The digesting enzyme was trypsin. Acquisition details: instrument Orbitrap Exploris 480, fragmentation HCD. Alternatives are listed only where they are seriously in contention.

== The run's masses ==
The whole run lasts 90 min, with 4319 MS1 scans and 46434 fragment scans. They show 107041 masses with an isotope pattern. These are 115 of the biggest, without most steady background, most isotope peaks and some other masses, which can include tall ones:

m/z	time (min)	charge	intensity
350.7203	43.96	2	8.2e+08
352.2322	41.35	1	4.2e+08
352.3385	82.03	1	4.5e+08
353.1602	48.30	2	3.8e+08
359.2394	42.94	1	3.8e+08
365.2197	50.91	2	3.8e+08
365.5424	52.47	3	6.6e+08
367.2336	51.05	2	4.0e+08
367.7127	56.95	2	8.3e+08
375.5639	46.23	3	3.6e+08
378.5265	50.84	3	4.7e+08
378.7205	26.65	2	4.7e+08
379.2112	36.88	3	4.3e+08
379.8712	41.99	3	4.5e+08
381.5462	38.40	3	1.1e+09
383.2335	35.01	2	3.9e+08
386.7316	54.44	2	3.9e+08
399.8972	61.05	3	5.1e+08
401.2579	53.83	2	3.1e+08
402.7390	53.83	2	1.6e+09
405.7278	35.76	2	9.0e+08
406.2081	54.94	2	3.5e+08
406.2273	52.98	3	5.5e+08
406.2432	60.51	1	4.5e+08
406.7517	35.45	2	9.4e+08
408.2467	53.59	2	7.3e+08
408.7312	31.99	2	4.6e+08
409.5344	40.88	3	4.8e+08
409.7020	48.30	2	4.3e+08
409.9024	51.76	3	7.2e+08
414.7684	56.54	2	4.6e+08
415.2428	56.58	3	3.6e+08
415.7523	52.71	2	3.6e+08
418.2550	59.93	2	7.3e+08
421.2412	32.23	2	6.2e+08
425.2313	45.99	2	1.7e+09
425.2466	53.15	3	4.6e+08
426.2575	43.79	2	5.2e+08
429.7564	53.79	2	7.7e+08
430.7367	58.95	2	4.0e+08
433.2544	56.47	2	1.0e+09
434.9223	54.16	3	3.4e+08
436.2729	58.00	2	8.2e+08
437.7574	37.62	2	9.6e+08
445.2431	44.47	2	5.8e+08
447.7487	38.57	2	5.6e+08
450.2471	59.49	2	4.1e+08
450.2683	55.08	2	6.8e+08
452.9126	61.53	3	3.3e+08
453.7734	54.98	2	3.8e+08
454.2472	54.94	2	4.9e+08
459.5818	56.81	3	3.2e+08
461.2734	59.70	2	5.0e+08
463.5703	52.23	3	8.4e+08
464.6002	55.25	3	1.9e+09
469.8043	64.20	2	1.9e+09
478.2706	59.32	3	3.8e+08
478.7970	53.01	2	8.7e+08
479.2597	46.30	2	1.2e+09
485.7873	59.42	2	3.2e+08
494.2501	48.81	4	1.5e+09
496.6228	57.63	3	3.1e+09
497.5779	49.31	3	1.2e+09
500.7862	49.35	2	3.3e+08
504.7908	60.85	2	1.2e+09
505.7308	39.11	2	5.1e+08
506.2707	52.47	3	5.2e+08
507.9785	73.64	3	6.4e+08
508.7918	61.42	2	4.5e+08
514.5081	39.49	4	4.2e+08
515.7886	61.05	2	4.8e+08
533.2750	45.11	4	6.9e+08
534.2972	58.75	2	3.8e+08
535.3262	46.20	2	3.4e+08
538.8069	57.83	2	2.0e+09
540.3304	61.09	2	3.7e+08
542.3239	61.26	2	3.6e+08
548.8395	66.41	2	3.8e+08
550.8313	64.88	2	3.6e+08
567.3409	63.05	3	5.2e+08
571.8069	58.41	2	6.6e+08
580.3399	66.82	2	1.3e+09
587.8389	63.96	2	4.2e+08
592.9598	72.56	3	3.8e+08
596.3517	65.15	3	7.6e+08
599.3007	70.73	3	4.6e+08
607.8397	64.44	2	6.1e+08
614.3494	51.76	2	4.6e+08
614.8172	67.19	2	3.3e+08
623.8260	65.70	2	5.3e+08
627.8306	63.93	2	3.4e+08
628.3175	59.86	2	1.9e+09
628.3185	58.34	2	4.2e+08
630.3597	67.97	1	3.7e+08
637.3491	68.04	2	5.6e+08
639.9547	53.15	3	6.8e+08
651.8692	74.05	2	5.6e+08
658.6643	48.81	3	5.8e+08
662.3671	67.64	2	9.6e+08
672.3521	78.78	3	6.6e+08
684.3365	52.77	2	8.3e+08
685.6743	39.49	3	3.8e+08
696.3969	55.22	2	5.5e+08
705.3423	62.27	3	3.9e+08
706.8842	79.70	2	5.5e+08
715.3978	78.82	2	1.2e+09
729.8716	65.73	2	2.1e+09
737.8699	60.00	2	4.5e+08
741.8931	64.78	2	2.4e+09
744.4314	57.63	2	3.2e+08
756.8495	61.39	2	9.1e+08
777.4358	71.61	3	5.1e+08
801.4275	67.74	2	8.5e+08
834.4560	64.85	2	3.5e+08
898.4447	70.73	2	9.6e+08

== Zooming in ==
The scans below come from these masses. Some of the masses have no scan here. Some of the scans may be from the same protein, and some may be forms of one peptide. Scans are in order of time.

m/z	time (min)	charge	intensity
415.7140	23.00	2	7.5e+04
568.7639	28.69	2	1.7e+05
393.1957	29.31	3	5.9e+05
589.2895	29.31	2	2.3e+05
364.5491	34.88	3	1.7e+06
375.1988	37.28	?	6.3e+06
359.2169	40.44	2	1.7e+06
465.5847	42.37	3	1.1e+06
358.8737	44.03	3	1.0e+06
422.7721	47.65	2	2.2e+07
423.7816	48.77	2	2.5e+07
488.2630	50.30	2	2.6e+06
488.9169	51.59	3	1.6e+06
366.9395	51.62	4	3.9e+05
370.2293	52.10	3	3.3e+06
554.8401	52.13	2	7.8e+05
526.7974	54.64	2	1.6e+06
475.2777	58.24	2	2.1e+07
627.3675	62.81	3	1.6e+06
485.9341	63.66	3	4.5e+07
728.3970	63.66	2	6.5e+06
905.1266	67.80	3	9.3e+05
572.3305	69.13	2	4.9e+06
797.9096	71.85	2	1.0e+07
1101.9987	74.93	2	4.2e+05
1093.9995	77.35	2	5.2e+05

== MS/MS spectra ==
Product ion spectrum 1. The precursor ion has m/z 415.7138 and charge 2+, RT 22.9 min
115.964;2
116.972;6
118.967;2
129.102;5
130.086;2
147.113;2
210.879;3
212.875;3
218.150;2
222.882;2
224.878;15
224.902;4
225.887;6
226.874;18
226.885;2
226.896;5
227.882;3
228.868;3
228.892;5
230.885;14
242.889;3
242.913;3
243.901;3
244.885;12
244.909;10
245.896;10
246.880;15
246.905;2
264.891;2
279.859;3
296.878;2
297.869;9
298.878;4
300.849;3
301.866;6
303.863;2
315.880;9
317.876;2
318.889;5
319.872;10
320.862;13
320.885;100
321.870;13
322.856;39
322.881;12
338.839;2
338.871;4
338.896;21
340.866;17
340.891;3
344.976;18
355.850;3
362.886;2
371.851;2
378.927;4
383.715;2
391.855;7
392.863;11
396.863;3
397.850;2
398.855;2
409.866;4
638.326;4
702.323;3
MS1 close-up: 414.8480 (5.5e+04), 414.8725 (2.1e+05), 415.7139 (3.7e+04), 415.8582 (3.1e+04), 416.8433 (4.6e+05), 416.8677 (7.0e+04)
Explained peaks:
147.113	y1 +K
218.150	y2 +A
702.323	y6
129.102	y1-H2O
130.086	y1-NH3
638.326	y6-CH4SO
383.715	prec-CH4SO²⁺
Candidate peptides:
* KM[+15.9949]EAHAK (0.90)

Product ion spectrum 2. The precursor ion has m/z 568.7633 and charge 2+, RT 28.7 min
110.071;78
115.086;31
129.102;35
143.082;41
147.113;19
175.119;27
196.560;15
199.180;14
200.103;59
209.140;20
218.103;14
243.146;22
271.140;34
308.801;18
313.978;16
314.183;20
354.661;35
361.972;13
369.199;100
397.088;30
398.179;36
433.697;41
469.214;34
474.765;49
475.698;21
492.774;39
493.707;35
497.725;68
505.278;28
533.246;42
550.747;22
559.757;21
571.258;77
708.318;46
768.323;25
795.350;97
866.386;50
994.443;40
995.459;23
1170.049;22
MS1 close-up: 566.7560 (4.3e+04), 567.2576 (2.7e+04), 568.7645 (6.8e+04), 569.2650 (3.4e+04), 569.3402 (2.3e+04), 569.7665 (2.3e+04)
Explained peaks:
175.119	y1 +R
369.199	y3 +HG
571.258	y5 +SD
708.318	y6 +H
354.661	y6²⁺
795.350	y7 +S
398.179	y7²⁺
866.386	y8 +A
433.697	y8²⁺
469.214	y9²⁺ +A
994.443	y10 +G
497.725	y10²⁺
533.246	y11²⁺ +A
143.082	b2 +AA
200.103	b3 +G
271.140	b4 +A
768.323	b9
115.086	a2
243.146	a4
559.757	prec-H2O²⁺
110.071	immonium H
Candidate peptides:
* AAGAASHSDHGR (0.99)

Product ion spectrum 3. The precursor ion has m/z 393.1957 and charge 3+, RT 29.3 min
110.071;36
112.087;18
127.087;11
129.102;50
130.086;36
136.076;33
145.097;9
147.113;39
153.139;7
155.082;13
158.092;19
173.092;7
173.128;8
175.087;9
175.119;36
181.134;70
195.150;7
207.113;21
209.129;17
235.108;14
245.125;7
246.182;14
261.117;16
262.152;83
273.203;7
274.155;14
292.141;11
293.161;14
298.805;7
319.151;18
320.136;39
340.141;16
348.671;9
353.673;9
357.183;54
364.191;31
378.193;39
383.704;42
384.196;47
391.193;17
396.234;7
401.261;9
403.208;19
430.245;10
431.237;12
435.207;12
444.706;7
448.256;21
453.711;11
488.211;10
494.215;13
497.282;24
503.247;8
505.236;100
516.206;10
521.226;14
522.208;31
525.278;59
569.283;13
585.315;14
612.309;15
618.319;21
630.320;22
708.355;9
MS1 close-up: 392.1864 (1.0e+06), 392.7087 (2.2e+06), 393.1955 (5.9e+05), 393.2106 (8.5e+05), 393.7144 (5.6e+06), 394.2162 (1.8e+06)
Explained peaks:
175.119	y1 +R
569.283	y4 +HQE
353.673	y5²⁺ +H
453.711	y7²⁺ +EA
503.247	y8²⁺ +V
173.092	b2 +AT
158.092	y1-NH3
444.706	y7-H2O²⁺
155.082	b2-H2O
145.097	a2
110.071	immonium H
112.087	immonium R-NH3
Candidate peptides:
* ATVEAHHQER (0.70)

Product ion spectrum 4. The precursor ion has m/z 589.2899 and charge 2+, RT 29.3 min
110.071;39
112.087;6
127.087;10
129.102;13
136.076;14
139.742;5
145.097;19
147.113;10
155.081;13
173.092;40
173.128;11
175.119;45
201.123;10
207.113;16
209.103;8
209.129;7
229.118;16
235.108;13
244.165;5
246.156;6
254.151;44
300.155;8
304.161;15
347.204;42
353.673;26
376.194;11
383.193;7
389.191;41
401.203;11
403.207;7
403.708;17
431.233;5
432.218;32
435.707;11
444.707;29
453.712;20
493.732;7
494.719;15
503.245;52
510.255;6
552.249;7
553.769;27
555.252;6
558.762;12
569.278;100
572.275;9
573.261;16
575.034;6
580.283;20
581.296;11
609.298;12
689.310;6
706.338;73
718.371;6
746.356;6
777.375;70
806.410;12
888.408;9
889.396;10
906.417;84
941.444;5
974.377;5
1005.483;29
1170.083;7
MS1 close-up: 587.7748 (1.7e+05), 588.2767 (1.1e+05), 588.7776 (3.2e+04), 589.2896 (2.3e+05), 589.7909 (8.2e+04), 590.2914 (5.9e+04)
Explained peaks:
175.119	y1 +R
304.161	y2 +E
432.218	y3 +Q
569.278	y4 +H
706.338	y5 +H
353.673	y5²⁺
777.375	y6 +A
389.191	y6²⁺
906.417	y7 +E
453.712	y7²⁺
1005.483	y8 +V
503.245	y8²⁺
553.769	y9²⁺ +T
173.092	b2 +AT
401.203	b4 +VE
609.298	b6 +AH
746.356	b7 +H
552.249	y4-NH3
689.310	y5-NH3
888.408	y7-H2O
889.396	y7-NH3
444.707	y7-H2O²⁺
155.081	b2-H2O
254.151	b3-H2O
383.193	b4-H2O
145.097	a2
244.165	a3
580.283	prec-H2O²⁺
173.128	int(TV-CO)
201.123	int(TV)
209.103	int(AH)
229.118	int(VE)
300.155	int(VEA)
110.071	immonium H
112.087	immonium R-NH3
Candidate peptides:
* ATVEAHHQER (0.99)

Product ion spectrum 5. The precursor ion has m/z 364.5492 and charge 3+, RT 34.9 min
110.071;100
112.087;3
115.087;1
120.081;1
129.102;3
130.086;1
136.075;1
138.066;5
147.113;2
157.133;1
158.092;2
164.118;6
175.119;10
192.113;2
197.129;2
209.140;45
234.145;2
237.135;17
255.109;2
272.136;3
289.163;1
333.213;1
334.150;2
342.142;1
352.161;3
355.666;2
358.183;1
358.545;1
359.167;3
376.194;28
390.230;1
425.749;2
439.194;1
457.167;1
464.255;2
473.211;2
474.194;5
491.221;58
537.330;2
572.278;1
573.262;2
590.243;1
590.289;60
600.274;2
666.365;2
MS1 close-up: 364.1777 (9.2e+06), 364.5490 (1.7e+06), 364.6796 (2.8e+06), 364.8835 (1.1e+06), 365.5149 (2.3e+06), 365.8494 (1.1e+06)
Explained peaks:
147.113	y1 +K
537.330	y4 +HRP
666.365	y5 +E
390.230	y6²⁺ +L
425.749	y7²⁺ +A
129.102	y1-H2O
130.086	y1-NH3
358.545	prec-H2O³⁺
110.071	immonium H
112.087	immonium R-NH3
Candidate peptides:
* QLALEHRPK (0.98)

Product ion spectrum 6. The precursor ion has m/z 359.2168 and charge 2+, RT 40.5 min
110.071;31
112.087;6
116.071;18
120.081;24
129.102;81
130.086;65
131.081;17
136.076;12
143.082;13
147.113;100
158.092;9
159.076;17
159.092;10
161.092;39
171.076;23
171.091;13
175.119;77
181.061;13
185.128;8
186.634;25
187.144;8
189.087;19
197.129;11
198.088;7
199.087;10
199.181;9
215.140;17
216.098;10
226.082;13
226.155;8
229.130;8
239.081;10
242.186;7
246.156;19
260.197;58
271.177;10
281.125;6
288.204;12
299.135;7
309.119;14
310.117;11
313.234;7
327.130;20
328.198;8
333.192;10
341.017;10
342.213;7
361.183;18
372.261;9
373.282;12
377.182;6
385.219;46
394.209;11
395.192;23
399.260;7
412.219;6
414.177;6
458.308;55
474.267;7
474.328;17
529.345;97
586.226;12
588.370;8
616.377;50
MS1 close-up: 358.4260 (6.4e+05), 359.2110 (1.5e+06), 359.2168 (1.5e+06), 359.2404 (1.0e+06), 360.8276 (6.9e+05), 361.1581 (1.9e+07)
Explained peaks:
175.119	y1 +R
288.204	y2 +I
458.308	y4 +GL
529.345	y5 +A
616.377	y6 +S
189.087	b2 +TS
158.092	y1-NH3
271.177	y2-NH3
171.076	b2-H2O
299.135	b4-H2O
412.219	b5-H2O
161.092	a2
198.088	int(SAG-H2O)
216.098	int(SAG)
112.087	immonium R-NH3
Candidate peptides:
* TSAGLIR (0.90)

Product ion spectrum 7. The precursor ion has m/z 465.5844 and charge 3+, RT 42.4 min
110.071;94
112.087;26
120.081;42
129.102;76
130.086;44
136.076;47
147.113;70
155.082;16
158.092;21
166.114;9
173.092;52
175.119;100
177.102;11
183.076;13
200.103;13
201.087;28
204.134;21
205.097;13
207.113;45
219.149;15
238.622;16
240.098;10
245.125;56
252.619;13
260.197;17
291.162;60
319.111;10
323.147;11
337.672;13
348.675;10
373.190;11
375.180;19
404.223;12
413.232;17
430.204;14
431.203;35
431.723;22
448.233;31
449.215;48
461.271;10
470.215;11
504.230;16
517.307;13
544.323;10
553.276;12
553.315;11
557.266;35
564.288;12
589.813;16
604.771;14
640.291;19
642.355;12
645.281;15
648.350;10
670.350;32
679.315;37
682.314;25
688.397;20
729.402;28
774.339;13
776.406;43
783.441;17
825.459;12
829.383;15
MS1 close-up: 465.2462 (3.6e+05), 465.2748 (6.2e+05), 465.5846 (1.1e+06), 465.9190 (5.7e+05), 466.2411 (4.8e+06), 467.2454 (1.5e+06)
Explained peaks:
147.113	y1 +K
204.134	y2 +G
461.271	y5 +SGL
688.397	y8 +GAV
825.459	y9 +H
413.232	y9²⁺
200.103	b2 +AQ
129.102	y1-H2O
130.086	y1-NH3
404.223	y9-H2O²⁺
589.813	y12-NH3²⁺
183.076	b2-NH3
110.071	immonium H
Candidate peptides:
* AQQEIHGAVSGLGK (0.90)

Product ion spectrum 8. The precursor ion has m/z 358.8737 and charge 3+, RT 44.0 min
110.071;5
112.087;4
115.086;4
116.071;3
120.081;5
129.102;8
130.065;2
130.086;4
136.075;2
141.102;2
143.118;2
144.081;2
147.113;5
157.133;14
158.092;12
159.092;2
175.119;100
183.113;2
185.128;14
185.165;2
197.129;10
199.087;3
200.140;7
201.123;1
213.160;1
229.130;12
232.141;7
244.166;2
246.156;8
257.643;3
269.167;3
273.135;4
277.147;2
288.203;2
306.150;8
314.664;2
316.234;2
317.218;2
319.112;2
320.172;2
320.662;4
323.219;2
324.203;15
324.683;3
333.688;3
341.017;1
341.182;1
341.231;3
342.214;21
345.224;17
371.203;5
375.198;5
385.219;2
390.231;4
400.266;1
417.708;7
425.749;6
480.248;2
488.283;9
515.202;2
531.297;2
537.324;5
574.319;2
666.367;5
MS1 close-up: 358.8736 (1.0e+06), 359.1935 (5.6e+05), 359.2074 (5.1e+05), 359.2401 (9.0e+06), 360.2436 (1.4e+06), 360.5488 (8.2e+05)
Against scan 5, the neutral mass is about 17.03 Da lighter. Shared peaks include that scan's y1, y4, y5, y6²⁺ and y7²⁺.
Explained peaks:
147.113	y1 +K
244.166	y2 +P
400.266	y3 +R
537.324	y4 +H
269.167	y4²⁺
666.367	y5 +E
333.688	y5²⁺
390.231	y6²⁺ +L
425.749	y7²⁺ +A
129.102	y1-H2O
130.086	y1-NH3
324.683	y5-H2O²⁺
197.129	a2
110.071	immonium H
112.087	immonium R-NH3
Candidate peptides:
* [-17.0265]-QLALEHRPK (0.90)

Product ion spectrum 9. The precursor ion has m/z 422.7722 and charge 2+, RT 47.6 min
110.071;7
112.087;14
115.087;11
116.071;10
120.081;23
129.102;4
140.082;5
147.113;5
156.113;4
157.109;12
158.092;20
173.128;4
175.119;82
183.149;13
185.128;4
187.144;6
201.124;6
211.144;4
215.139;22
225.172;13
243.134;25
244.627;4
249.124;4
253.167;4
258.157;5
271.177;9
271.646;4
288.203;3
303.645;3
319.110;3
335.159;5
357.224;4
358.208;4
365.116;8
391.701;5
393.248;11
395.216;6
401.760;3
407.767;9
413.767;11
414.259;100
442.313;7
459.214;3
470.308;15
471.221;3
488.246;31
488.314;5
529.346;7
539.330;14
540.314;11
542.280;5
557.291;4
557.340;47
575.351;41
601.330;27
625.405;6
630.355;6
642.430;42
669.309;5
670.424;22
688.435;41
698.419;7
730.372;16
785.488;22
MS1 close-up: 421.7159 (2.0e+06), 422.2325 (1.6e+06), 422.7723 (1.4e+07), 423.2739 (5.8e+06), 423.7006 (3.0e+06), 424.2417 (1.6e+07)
Explained peaks:
175.119	y1 +R
288.203	y2 +I
488.314	y4 +LS
575.351	y5 +S
688.435	y6 +I
357.224	b3 +RIS
470.308	b4 +L
557.340	b5 +S
670.424	b6 +I
157.109	y1-H2O
158.092	y1-NH3
271.177	y2-NH3
358.208	y3-NH3
253.167	b2-NH3
539.330	b5-H2O
540.314	b5-NH3
442.313	a4
529.346	a5
642.430	a6
413.767	prec-H2O²⁺
414.259	prec-NH3²⁺
173.128	int(IS-CO)
201.124	int(IS)
112.087	immonium R-NH3
Candidate peptides:
* RISLSIR (0.99)

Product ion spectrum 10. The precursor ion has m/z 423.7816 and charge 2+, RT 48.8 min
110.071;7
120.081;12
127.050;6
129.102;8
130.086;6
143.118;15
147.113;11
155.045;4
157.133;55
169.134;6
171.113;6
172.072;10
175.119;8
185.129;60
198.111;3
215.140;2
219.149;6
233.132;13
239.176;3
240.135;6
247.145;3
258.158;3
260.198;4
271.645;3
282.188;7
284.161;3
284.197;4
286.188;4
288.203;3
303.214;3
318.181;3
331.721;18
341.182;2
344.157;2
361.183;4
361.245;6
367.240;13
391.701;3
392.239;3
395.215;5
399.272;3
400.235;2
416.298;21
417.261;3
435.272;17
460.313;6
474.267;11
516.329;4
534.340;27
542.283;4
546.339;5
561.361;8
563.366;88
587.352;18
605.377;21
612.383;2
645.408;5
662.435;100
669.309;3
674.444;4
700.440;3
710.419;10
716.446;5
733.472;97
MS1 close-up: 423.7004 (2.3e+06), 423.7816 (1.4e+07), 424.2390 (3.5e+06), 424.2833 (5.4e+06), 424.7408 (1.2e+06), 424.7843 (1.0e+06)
Explained peaks:
147.113	y1 +K
303.214	y2 +R
416.298	y3 +L
563.366	y4 +F
282.188	y4²⁺
662.435	y5 +V
331.721	y5²⁺
733.472	y6 +A
367.240	y6²⁺
185.129	b2 +IA
284.197	b3 +V
129.102	y1-H2O
130.086	y1-NH3
286.188	y2-NH3
399.272	y3-NH3
546.339	y4-NH3
645.408	y5-NH3
716.446	y6-NH3
157.133	a2
143.118	int(AV-CO)
171.113	int(AV)
219.149	int(VF-CO)
247.145	int(VF)
318.181	int(AVF)
417.261	int(FLR)
516.329	int(VFLR)
120.081	immonium F
Candidate peptides:
* IAVFLRK (0.90)
Apparently also in the isolation window: GNLTVTIK, 2+, precursor 423.26. Ions: b2 172.072, y2 260.198, y3 361.245, y4 460.313, y5 561.361, y6 674.444

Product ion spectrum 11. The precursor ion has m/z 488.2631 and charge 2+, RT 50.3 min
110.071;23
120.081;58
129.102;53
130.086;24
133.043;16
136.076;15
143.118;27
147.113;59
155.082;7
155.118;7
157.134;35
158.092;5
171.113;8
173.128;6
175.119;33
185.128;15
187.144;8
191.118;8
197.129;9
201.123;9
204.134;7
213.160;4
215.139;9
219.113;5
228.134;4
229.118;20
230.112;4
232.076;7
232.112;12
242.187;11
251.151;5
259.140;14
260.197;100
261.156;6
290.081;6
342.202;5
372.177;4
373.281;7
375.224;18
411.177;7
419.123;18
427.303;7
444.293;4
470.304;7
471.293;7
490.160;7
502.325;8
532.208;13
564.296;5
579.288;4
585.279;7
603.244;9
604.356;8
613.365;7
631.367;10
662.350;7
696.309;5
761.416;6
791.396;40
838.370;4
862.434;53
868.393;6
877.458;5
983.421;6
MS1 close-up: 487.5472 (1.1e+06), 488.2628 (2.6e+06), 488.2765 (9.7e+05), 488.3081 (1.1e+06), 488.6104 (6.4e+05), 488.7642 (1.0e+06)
Explained peaks:
147.113	y1 +K
260.197	y2 +L
373.281	y3 +L
502.325	y4 +E
631.367	y5 +E
791.396	y6 +C[+57.0215]
862.434	y7 +A
185.128	b2 +IA
603.244	b5 +C[+57.0215]EE
129.102	y1-H2O
130.086	y1-NH3
242.187	y2-H2O
157.134	a2
372.177	int(EEL)
419.123	int(C[+57.0215]EE)
490.160	int(AC[+57.0215]EE)
532.208	int(C[+57.0215]EEL)
133.043	immonium C(cam)
Candidate peptides:
* IAC[+57.0215]EELLK (0.99)

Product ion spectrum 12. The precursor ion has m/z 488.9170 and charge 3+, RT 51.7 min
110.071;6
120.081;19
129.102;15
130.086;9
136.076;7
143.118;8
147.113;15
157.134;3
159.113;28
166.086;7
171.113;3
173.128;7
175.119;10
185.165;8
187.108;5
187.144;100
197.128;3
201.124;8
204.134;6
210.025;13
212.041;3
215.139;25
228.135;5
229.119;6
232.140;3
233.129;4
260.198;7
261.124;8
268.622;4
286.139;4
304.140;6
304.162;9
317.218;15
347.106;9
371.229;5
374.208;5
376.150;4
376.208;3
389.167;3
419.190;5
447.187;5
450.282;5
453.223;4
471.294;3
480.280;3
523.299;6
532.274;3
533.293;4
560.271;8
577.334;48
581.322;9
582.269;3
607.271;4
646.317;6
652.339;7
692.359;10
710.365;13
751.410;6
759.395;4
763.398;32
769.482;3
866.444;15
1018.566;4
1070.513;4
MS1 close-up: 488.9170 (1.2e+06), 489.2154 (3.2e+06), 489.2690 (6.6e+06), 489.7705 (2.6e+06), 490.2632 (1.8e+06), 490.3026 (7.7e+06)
Explained peaks:
175.119	y1 +R
304.162	y2 +E
419.190	y3 +D
532.274	y4 +L
646.317	y5 +N
759.395	y6 +L
389.167	b4
268.622	b5²⁺ +F
607.271	b6 +A
304.140	b6²⁺
110.071	immonium H
120.081	immonium F
Candidate peptides:
* GHGHFAVLNLDER (0.90)

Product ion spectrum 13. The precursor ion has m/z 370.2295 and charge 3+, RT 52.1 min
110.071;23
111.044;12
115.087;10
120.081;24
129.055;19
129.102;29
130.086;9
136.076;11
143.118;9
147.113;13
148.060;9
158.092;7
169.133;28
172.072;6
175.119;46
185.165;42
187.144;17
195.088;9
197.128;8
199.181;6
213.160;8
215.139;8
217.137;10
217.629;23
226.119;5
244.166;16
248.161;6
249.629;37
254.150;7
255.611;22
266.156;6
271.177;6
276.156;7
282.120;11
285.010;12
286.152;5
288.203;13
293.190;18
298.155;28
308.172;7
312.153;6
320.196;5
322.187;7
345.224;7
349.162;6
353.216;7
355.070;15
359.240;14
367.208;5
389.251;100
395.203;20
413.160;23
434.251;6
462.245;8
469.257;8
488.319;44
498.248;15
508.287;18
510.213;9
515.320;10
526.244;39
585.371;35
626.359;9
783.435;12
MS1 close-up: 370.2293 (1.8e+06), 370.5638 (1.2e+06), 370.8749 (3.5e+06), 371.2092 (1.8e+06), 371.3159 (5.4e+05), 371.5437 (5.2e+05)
Explained peaks:
148.060	y1 +E
276.156	y2 +K
320.196	y5²⁺ +HIL
783.435	y7 +GS
213.160	b2 +IV
185.165	a2
110.071	immonium H
Candidate peptides:
* IVIGSHILKE (0.90)
Apparently also in the isolation window: AM[+15.9949]HGLPVTIR, 3+, precursor 370.87. Ions: y1 175.119, y2 288.203, y3 389.251, b4 413.160, y4 488.319, b5 526.244, y5 585.371

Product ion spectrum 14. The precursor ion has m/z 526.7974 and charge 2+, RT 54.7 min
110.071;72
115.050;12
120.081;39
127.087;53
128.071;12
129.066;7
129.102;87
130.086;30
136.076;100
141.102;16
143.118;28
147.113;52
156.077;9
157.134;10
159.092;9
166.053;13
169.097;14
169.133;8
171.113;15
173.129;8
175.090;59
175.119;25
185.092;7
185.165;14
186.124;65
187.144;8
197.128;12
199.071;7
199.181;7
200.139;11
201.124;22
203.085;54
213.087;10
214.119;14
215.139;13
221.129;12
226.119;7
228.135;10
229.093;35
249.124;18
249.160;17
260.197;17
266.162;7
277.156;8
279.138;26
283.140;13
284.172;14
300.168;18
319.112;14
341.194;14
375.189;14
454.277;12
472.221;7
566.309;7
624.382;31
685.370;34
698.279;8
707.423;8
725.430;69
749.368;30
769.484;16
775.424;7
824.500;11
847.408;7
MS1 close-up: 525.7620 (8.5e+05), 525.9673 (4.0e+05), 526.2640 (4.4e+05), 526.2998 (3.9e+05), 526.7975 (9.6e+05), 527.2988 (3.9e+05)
Explained peaks:
147.113	y1 +K
284.172	y2 +H
341.194	y3 +G
454.277	y4 +L
624.382	y6 +GL
725.430	y7 +T
824.500	y8 +V
115.050	b2 +GG
229.093	b3 +N
129.102	y1-H2O
130.086	y1-NH3
266.162	y2-H2O
707.423	y7-H2O
110.071	immonium H
Candidate peptides:
* GGNVTGLLGHK (0.99)

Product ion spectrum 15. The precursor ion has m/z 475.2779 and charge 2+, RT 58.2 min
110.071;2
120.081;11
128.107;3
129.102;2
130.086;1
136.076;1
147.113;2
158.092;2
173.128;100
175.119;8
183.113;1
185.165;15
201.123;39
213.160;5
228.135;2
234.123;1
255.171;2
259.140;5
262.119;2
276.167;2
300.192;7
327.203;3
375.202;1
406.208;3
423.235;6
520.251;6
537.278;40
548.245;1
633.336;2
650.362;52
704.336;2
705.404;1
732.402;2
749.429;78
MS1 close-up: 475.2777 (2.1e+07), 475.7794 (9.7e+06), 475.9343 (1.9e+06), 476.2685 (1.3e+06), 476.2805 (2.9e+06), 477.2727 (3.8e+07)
Explained peaks:
175.119	y1 +R
276.167	y2 +T
423.235	y3 +F
537.278	y4 +N
650.362	y5 +I
749.429	y6 +V
201.123	b2 +SI
300.192	b3 +V
158.092	y1-NH3
259.140	y2-NH3
406.208	y3-NH3
520.251	y4-NH3
633.336	y5-NH3
732.402	y6-NH3
183.113	b2-H2O
173.128	a2
185.165	int(IV-CO)
213.160	int(IV)
228.135	int(IN)
234.123	int(NF-CO)
262.119	int(NF)
327.203	int(VIN)
375.202	int(INF)
120.081	immonium F
Candidate peptides:
* SIVINFTR (0.99)

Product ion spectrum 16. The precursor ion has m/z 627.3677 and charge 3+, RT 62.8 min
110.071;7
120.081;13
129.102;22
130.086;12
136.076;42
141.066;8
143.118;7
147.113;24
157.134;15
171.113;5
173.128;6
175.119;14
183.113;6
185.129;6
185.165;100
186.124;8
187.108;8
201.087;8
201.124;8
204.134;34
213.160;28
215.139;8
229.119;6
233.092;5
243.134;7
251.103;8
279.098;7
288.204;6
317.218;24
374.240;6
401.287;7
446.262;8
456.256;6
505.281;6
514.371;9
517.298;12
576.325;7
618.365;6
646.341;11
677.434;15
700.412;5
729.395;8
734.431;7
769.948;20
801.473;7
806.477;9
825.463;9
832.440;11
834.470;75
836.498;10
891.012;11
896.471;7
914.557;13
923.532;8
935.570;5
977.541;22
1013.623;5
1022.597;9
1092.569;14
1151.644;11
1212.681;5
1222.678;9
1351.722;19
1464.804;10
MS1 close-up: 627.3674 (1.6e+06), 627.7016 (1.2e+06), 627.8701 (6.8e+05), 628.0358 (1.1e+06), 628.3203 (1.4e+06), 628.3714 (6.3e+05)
Explained peaks:
147.113	y1 +K
204.134	y2 +G
317.218	y3 +L
446.262	y4 +E
517.298	y5 +A
646.341	y6 +E
832.440	y8 +SV
1212.681	y12
734.431	y14²⁺ +VR
769.948	y15²⁺ +A
834.470	y16²⁺ +E
891.012	y17²⁺ +I
213.160	b2 +VI
935.570	b9
129.102	y1-H2O
130.086	y1-NH3
186.124	y2-H2O
187.108	y2-NH3
825.463	y16-H2O²⁺
185.165	a2
143.118	int(AV-CO)
171.113	int(AV)
173.128	int(IS-CO)
183.113	int(IS-H2O)
201.087	int(EA)
201.124	int(IS)
215.139	int(IE-CO)
229.119	int(VE)
243.134	int(IE)
456.256	int(EAVR)
Candidate peptides:
* VIEAVRPLGISVEAELGK (0.99)

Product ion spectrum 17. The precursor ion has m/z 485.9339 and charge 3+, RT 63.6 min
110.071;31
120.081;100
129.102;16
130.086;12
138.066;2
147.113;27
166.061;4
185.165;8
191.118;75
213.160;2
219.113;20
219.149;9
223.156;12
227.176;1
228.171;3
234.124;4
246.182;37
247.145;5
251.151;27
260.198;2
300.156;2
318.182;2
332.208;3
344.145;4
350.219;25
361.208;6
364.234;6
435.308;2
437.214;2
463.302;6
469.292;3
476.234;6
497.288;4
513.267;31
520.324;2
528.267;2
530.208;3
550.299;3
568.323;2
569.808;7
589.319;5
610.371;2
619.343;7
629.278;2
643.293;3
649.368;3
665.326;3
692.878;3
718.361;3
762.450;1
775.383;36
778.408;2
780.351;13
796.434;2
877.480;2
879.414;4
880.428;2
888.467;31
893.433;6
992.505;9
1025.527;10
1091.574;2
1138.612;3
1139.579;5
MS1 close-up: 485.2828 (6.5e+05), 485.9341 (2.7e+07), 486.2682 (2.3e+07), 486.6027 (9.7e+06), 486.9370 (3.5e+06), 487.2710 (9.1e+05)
Explained peaks:
147.113	y1 +K
246.182	y2 +V
361.208	y3 +D
476.234	y4 +D
589.319	y5 +L
718.361	y6 +E
775.383	y7 +G
888.467	y8 +L
1025.527	y9 +H
513.267	y9²⁺
1138.612	y10 +L
569.808	y10²⁺
619.343	y11²⁺ +V
692.878	y12²⁺ +F
219.113	b2 +AF
318.182	b3 +V
568.323	b5 +LH
129.102	y1-H2O
130.086	y1-NH3
228.171	y2-H2O
191.118	a2
185.165	int(VL-CO)
213.160	int(VL)
219.149	int(FV-CO)
223.156	int(LH-CO)
247.145	int(FV)
251.151	int(LH)
300.156	int(LGE)
344.145	int(LDD)
350.219	int(VLH)
364.234	int(LHL)
437.214	int(HLGE)
463.302	int(VLHL)
497.288	int(FVLH)
110.071	immonium H
120.081	immonium F
Candidate peptides:
* AFVLHLGELDDVK (0.99)

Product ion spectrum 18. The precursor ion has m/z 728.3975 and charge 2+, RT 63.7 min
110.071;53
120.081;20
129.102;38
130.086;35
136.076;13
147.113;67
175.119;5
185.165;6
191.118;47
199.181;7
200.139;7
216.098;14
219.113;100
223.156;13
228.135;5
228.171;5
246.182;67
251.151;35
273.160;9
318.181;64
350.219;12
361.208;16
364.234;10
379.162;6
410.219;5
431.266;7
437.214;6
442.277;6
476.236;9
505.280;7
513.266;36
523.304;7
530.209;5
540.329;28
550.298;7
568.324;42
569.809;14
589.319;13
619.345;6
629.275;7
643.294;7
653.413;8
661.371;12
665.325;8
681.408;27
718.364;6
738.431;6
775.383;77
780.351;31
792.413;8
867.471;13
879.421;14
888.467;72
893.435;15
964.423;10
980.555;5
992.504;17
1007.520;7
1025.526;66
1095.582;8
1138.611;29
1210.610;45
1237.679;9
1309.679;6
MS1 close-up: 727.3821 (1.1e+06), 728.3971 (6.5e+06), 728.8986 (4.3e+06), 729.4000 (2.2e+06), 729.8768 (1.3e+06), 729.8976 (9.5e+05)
Same neutral mass as scan 17, in a different charge state and at about the same time. The peaks in common include scan 17's y6, y7, y8, y9, y9²⁺, y10, y10²⁺ and y11²⁺.
Explained peaks:
147.113	y1 +K
246.182	y2 +V
361.208	y3 +D
476.236	y4 +D
589.319	y5 +L
718.364	y6 +E
775.383	y7 +G
888.467	y8 +L
1025.526	y9 +H
513.266	y9²⁺
1138.611	y10 +L
569.809	y10²⁺
1237.679	y11 +V
619.345	y11²⁺
219.113	b2 +AF
318.181	b3 +V
431.266	b4 +L
568.324	b5 +H
681.408	b6 +L
738.431	b7 +G
867.471	b8 +E
980.555	b9 +L
1095.582	b10 +D
1210.610	b11 +D
1309.679	b12 +V
129.102	y1-H2O
130.086	y1-NH3
228.171	y2-H2O
1007.520	y9-H2O
191.118	a2
540.329	a5
653.413	a6
223.156	int(LH-CO)
251.151	int(LH)
350.219	int(VLH)
364.234	int(LHL)
437.214	int(HLGE)
110.071	immonium H
120.081	immonium F
Candidate peptides:
* AFVLHLGELDDVK (0.99)

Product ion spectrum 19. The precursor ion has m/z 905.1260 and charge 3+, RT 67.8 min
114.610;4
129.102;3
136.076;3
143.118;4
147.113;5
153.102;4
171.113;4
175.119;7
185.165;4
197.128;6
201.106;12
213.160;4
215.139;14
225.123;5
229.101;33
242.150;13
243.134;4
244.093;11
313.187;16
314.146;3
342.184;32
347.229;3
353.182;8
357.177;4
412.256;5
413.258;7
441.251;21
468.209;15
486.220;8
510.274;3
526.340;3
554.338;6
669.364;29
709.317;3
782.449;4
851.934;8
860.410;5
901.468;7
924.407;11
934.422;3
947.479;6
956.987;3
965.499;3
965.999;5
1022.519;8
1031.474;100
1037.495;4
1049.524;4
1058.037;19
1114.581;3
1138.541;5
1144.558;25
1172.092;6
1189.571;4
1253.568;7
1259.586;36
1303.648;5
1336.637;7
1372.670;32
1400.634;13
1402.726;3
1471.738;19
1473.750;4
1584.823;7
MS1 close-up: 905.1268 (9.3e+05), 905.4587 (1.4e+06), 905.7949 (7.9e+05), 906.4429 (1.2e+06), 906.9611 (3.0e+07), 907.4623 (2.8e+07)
Explained peaks:
147.113	y1 +K
242.150	b2 +QL
1303.648	b11
851.934	b15²⁺
129.102	y1-H2O
225.123	b2-NH3
136.076	immonium Y
Candidate peptides:
* QLYEVKWDAVAAEKAGYDHFMLK picked at isotope +1 (0.45)

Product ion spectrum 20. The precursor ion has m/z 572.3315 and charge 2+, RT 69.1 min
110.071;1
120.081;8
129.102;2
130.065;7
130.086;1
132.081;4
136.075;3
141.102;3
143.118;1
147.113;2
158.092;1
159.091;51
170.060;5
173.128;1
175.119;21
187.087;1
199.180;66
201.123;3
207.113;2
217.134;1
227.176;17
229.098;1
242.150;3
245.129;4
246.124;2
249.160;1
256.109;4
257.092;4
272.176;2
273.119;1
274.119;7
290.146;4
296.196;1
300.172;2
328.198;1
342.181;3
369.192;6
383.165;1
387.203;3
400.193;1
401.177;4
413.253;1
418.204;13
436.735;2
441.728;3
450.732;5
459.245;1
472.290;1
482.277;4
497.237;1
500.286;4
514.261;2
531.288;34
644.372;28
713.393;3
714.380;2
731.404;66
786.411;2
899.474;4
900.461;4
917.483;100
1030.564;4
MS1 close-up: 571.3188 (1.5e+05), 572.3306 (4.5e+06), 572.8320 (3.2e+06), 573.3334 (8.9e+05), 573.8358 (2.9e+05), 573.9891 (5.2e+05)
Explained peaks:
175.119	y1 +R
290.146	y2 +D
418.204	y3 +Q
531.288	y4 +L
644.372	y5 +I
731.404	y6 +S
917.483	y7 +W
459.245	y7²⁺
1030.564	y8 +I
227.176	b2 +LI
413.253	b3 +W
500.286	b4 +S
158.092	y1-NH3
273.119	y2-NH3
400.193	y3-H2O
401.177	y3-NH3
514.261	y4-NH3
713.393	y6-H2O
714.380	y6-NH3
899.474	y7-H2O
900.461	y7-NH3
450.732	y7-NH3²⁺
482.277	b4-H2O
199.180	a2
472.290	a4
173.128	int(SI-CO)
201.123	int(SI)
242.150	int(LQ)
246.124	int(WS-CO)
256.109	int(WS-H2O)
272.176	int(IW-CO)
274.119	int(WS)
300.172	int(IW)
369.192	int(IWS-H2O)
387.203	int(IWS)
159.091	immonium W
Candidate peptides:
* LIWSILQDR (0.99)

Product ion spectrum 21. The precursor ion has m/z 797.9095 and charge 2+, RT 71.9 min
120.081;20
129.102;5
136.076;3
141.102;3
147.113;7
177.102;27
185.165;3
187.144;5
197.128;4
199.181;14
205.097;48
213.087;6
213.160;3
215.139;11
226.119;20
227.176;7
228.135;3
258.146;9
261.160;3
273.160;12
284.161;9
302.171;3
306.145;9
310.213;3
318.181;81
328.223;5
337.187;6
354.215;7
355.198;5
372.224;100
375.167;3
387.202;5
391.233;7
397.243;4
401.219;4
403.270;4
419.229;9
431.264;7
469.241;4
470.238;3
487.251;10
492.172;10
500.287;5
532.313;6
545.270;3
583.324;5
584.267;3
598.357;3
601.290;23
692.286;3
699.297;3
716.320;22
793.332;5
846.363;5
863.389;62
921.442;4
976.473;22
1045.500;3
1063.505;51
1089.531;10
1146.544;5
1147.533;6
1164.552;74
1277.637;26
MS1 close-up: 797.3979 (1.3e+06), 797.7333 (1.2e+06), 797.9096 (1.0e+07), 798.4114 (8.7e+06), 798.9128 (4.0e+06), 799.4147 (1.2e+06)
Explained peaks:
147.113	y1 +K
372.224	y3 +PQ
487.251	y4 +D
601.290	y5 +N
716.320	y6 +D
863.389	y7 +F
976.473	y8 +I
1063.505	y9 +S
1164.552	y10 +T
1277.637	y11 +I
205.097	b2 +GF
318.181	b3 +I
431.264	b4 +I
532.313	b5 +T
129.102	y1-H2O
258.146	y2-NH3
354.215	y3-H2O
355.198	y3-NH3
469.241	y4-H2O
584.267	y5-NH3
699.297	y6-NH3
846.363	y7-NH3
1045.500	y9-H2O
1146.544	y10-H2O
1147.533	y10-NH3
177.102	a2
403.270	a4
187.144	int(IT-CO)
197.128	int(IT-H2O)
199.181	int(II-CO)
213.087	int(DP)
215.139	int(IT)
226.119	int(PQ)
227.176	int(II)
261.160	int(FI)
284.161	int(ITS-H2O)
302.171	int(ITS)
310.213	int(IIT-H2O)
328.223	int(IIT)
492.172	int(FDND)
120.081	immonium F
Candidate peptides:
* GFIITSIFDNDPQK (0.99)

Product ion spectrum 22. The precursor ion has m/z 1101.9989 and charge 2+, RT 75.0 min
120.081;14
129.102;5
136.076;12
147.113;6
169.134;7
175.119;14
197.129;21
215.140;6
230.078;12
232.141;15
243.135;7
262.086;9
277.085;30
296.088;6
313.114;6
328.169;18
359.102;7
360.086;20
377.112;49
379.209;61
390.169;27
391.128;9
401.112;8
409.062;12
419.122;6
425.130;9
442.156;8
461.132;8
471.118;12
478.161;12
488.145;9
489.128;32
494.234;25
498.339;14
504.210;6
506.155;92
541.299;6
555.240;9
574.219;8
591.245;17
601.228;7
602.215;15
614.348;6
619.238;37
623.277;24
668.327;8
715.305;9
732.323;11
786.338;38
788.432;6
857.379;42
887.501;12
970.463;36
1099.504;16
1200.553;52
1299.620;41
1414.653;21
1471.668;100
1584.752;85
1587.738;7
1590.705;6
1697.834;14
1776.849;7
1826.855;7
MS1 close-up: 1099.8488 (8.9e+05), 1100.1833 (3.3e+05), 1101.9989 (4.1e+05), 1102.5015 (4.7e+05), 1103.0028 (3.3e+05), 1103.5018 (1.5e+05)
Explained peaks:
175.119	y1 +R
232.141	y2 +G
379.209	y3 +F
494.234	y4 +D
623.277	y5 +E
786.338	y6 +Y
857.379	y7 +A
970.463	y8 +L
1099.504	y9 +E
1200.553	y10 +T
1299.620	y11 +V
1414.653	y12 +D
1471.668	y13 +G
1584.752	y14 +L
1697.834	y15 +I
230.078	b2 +DN
377.112	b3 +M[+15.9949]
506.155	b4 +E
619.238	b5 +I
732.323	b6 +L
313.114	b3-CH4SO
359.102	b3-H2O
360.086	b3-NH3
442.156	b4-CH4SO
488.145	b4-H2O
489.128	b4-NH3
555.240	b5-CH4SO
601.228	b5-H2O
602.215	b5-NH3
668.327	b6-CH4SO
478.161	a4
591.245	a5
215.140	int(EI-CO)
243.135	int(EI)
262.086	int(NM[+15.9949])
277.085	int(M[+15.9949]E)
390.169	int(M[+15.9949]EI)
391.128	int(NM[+15.9949]E)
504.210	int(NM[+15.9949]EI)
120.081	immonium F
136.076	immonium Y
Candidate peptides:
* DNM[+15.9949]EILGDVTELAYEDFGR (0.99)

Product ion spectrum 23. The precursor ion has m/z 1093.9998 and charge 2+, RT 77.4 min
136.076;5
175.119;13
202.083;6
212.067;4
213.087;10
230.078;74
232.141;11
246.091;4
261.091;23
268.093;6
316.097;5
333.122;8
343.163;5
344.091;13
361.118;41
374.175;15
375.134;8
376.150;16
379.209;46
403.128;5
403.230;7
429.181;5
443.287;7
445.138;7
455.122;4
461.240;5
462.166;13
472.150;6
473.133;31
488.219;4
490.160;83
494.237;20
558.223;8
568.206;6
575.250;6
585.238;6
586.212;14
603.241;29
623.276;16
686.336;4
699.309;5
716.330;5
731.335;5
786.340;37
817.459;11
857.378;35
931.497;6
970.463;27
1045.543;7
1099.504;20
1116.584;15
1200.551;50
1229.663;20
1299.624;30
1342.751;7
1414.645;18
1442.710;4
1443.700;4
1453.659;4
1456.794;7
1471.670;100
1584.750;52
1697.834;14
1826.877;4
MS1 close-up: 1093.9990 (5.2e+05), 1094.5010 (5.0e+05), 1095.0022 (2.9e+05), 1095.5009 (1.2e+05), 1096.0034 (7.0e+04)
Relative to scan 22, this peptide measures about 16.00 Da lighter. Recurring here: that scan's y8, y9, y10, y11, y12, y13, y14 and y15. Moved by the same mass: that scan's b3 to 361.118, b4 to 490.160, b5 to 603.241, b6 to 716.330.
Explained peaks:
175.119	y1 +R
232.141	y2 +G
379.209	y3 +F
494.237	y4 +D
623.276	y5 +E
786.340	y6 +Y
857.378	y7 +A
970.463	y8 +L
1099.504	y9 +E
1200.551	y10 +T
1299.624	y11 +V
1414.645	y12 +D
1471.670	y13 +G
1584.750	y14 +L
1697.834	y15 +I
1826.877	y16 +E
230.078	b2 +DN
361.118	b3 +M
490.160	b4 +E
603.241	b5 +I
716.330	b6 +L
1453.659	y13-H2O
212.067	b2-H2O
344.091	b3-NH3
472.150	b4-H2O
473.133	b4-NH3
585.238	b5-H2O
586.212	b5-NH3
202.083	a2
333.122	a3
462.166	a4
575.250	a5
246.091	int(NM)
261.091	int(ME)
374.175	int(MEI)
375.134	int(NME)
488.219	int(NMEI)
136.076	immonium Y
Candidate peptides:
* DNMEILGDVTELAYEDFGR (0.99)

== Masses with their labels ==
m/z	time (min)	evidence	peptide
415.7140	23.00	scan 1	KM[+15.9949]EAHAK
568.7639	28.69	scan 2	AAGAASHSDHGR
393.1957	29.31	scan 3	ATVEAHHQER (uncertain)
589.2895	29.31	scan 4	ATVEAHHQER
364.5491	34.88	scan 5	QLALEHRPK
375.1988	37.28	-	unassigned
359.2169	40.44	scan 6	TSAGLIR
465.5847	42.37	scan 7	AQQEIHGAVSGLGK
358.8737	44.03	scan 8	[-17.0265]-QLALEHRPK
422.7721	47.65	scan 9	RISLSIR
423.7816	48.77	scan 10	IAVFLRK
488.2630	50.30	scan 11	IAC[+57.0215]EELLK
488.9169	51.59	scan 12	GHGHFAVLNLDER
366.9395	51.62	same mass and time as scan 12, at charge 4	GHGHFAVLNLDER
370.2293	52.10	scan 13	IVIGSHILKE
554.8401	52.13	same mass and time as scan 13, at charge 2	IVIGSHILKE
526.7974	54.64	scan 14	GGNVTGLLGHK
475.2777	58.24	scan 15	SIVINFTR
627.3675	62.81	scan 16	VIEAVRPLGISVEAELGK
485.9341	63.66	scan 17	AFVLHLGELDDVK
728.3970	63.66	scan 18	AFVLHLGELDDVK
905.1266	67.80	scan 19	QLYEVKWDAVAAEKAGYDHFMLK picked at isotope +1 (only a guess)
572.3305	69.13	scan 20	LIWSILQDR
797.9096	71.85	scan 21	GFIITSIFDNDPQK
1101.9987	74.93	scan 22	DNM[+15.9949]EILGDVTELAYEDFGR
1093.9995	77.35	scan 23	DNMEILGDVTELAYEDFGR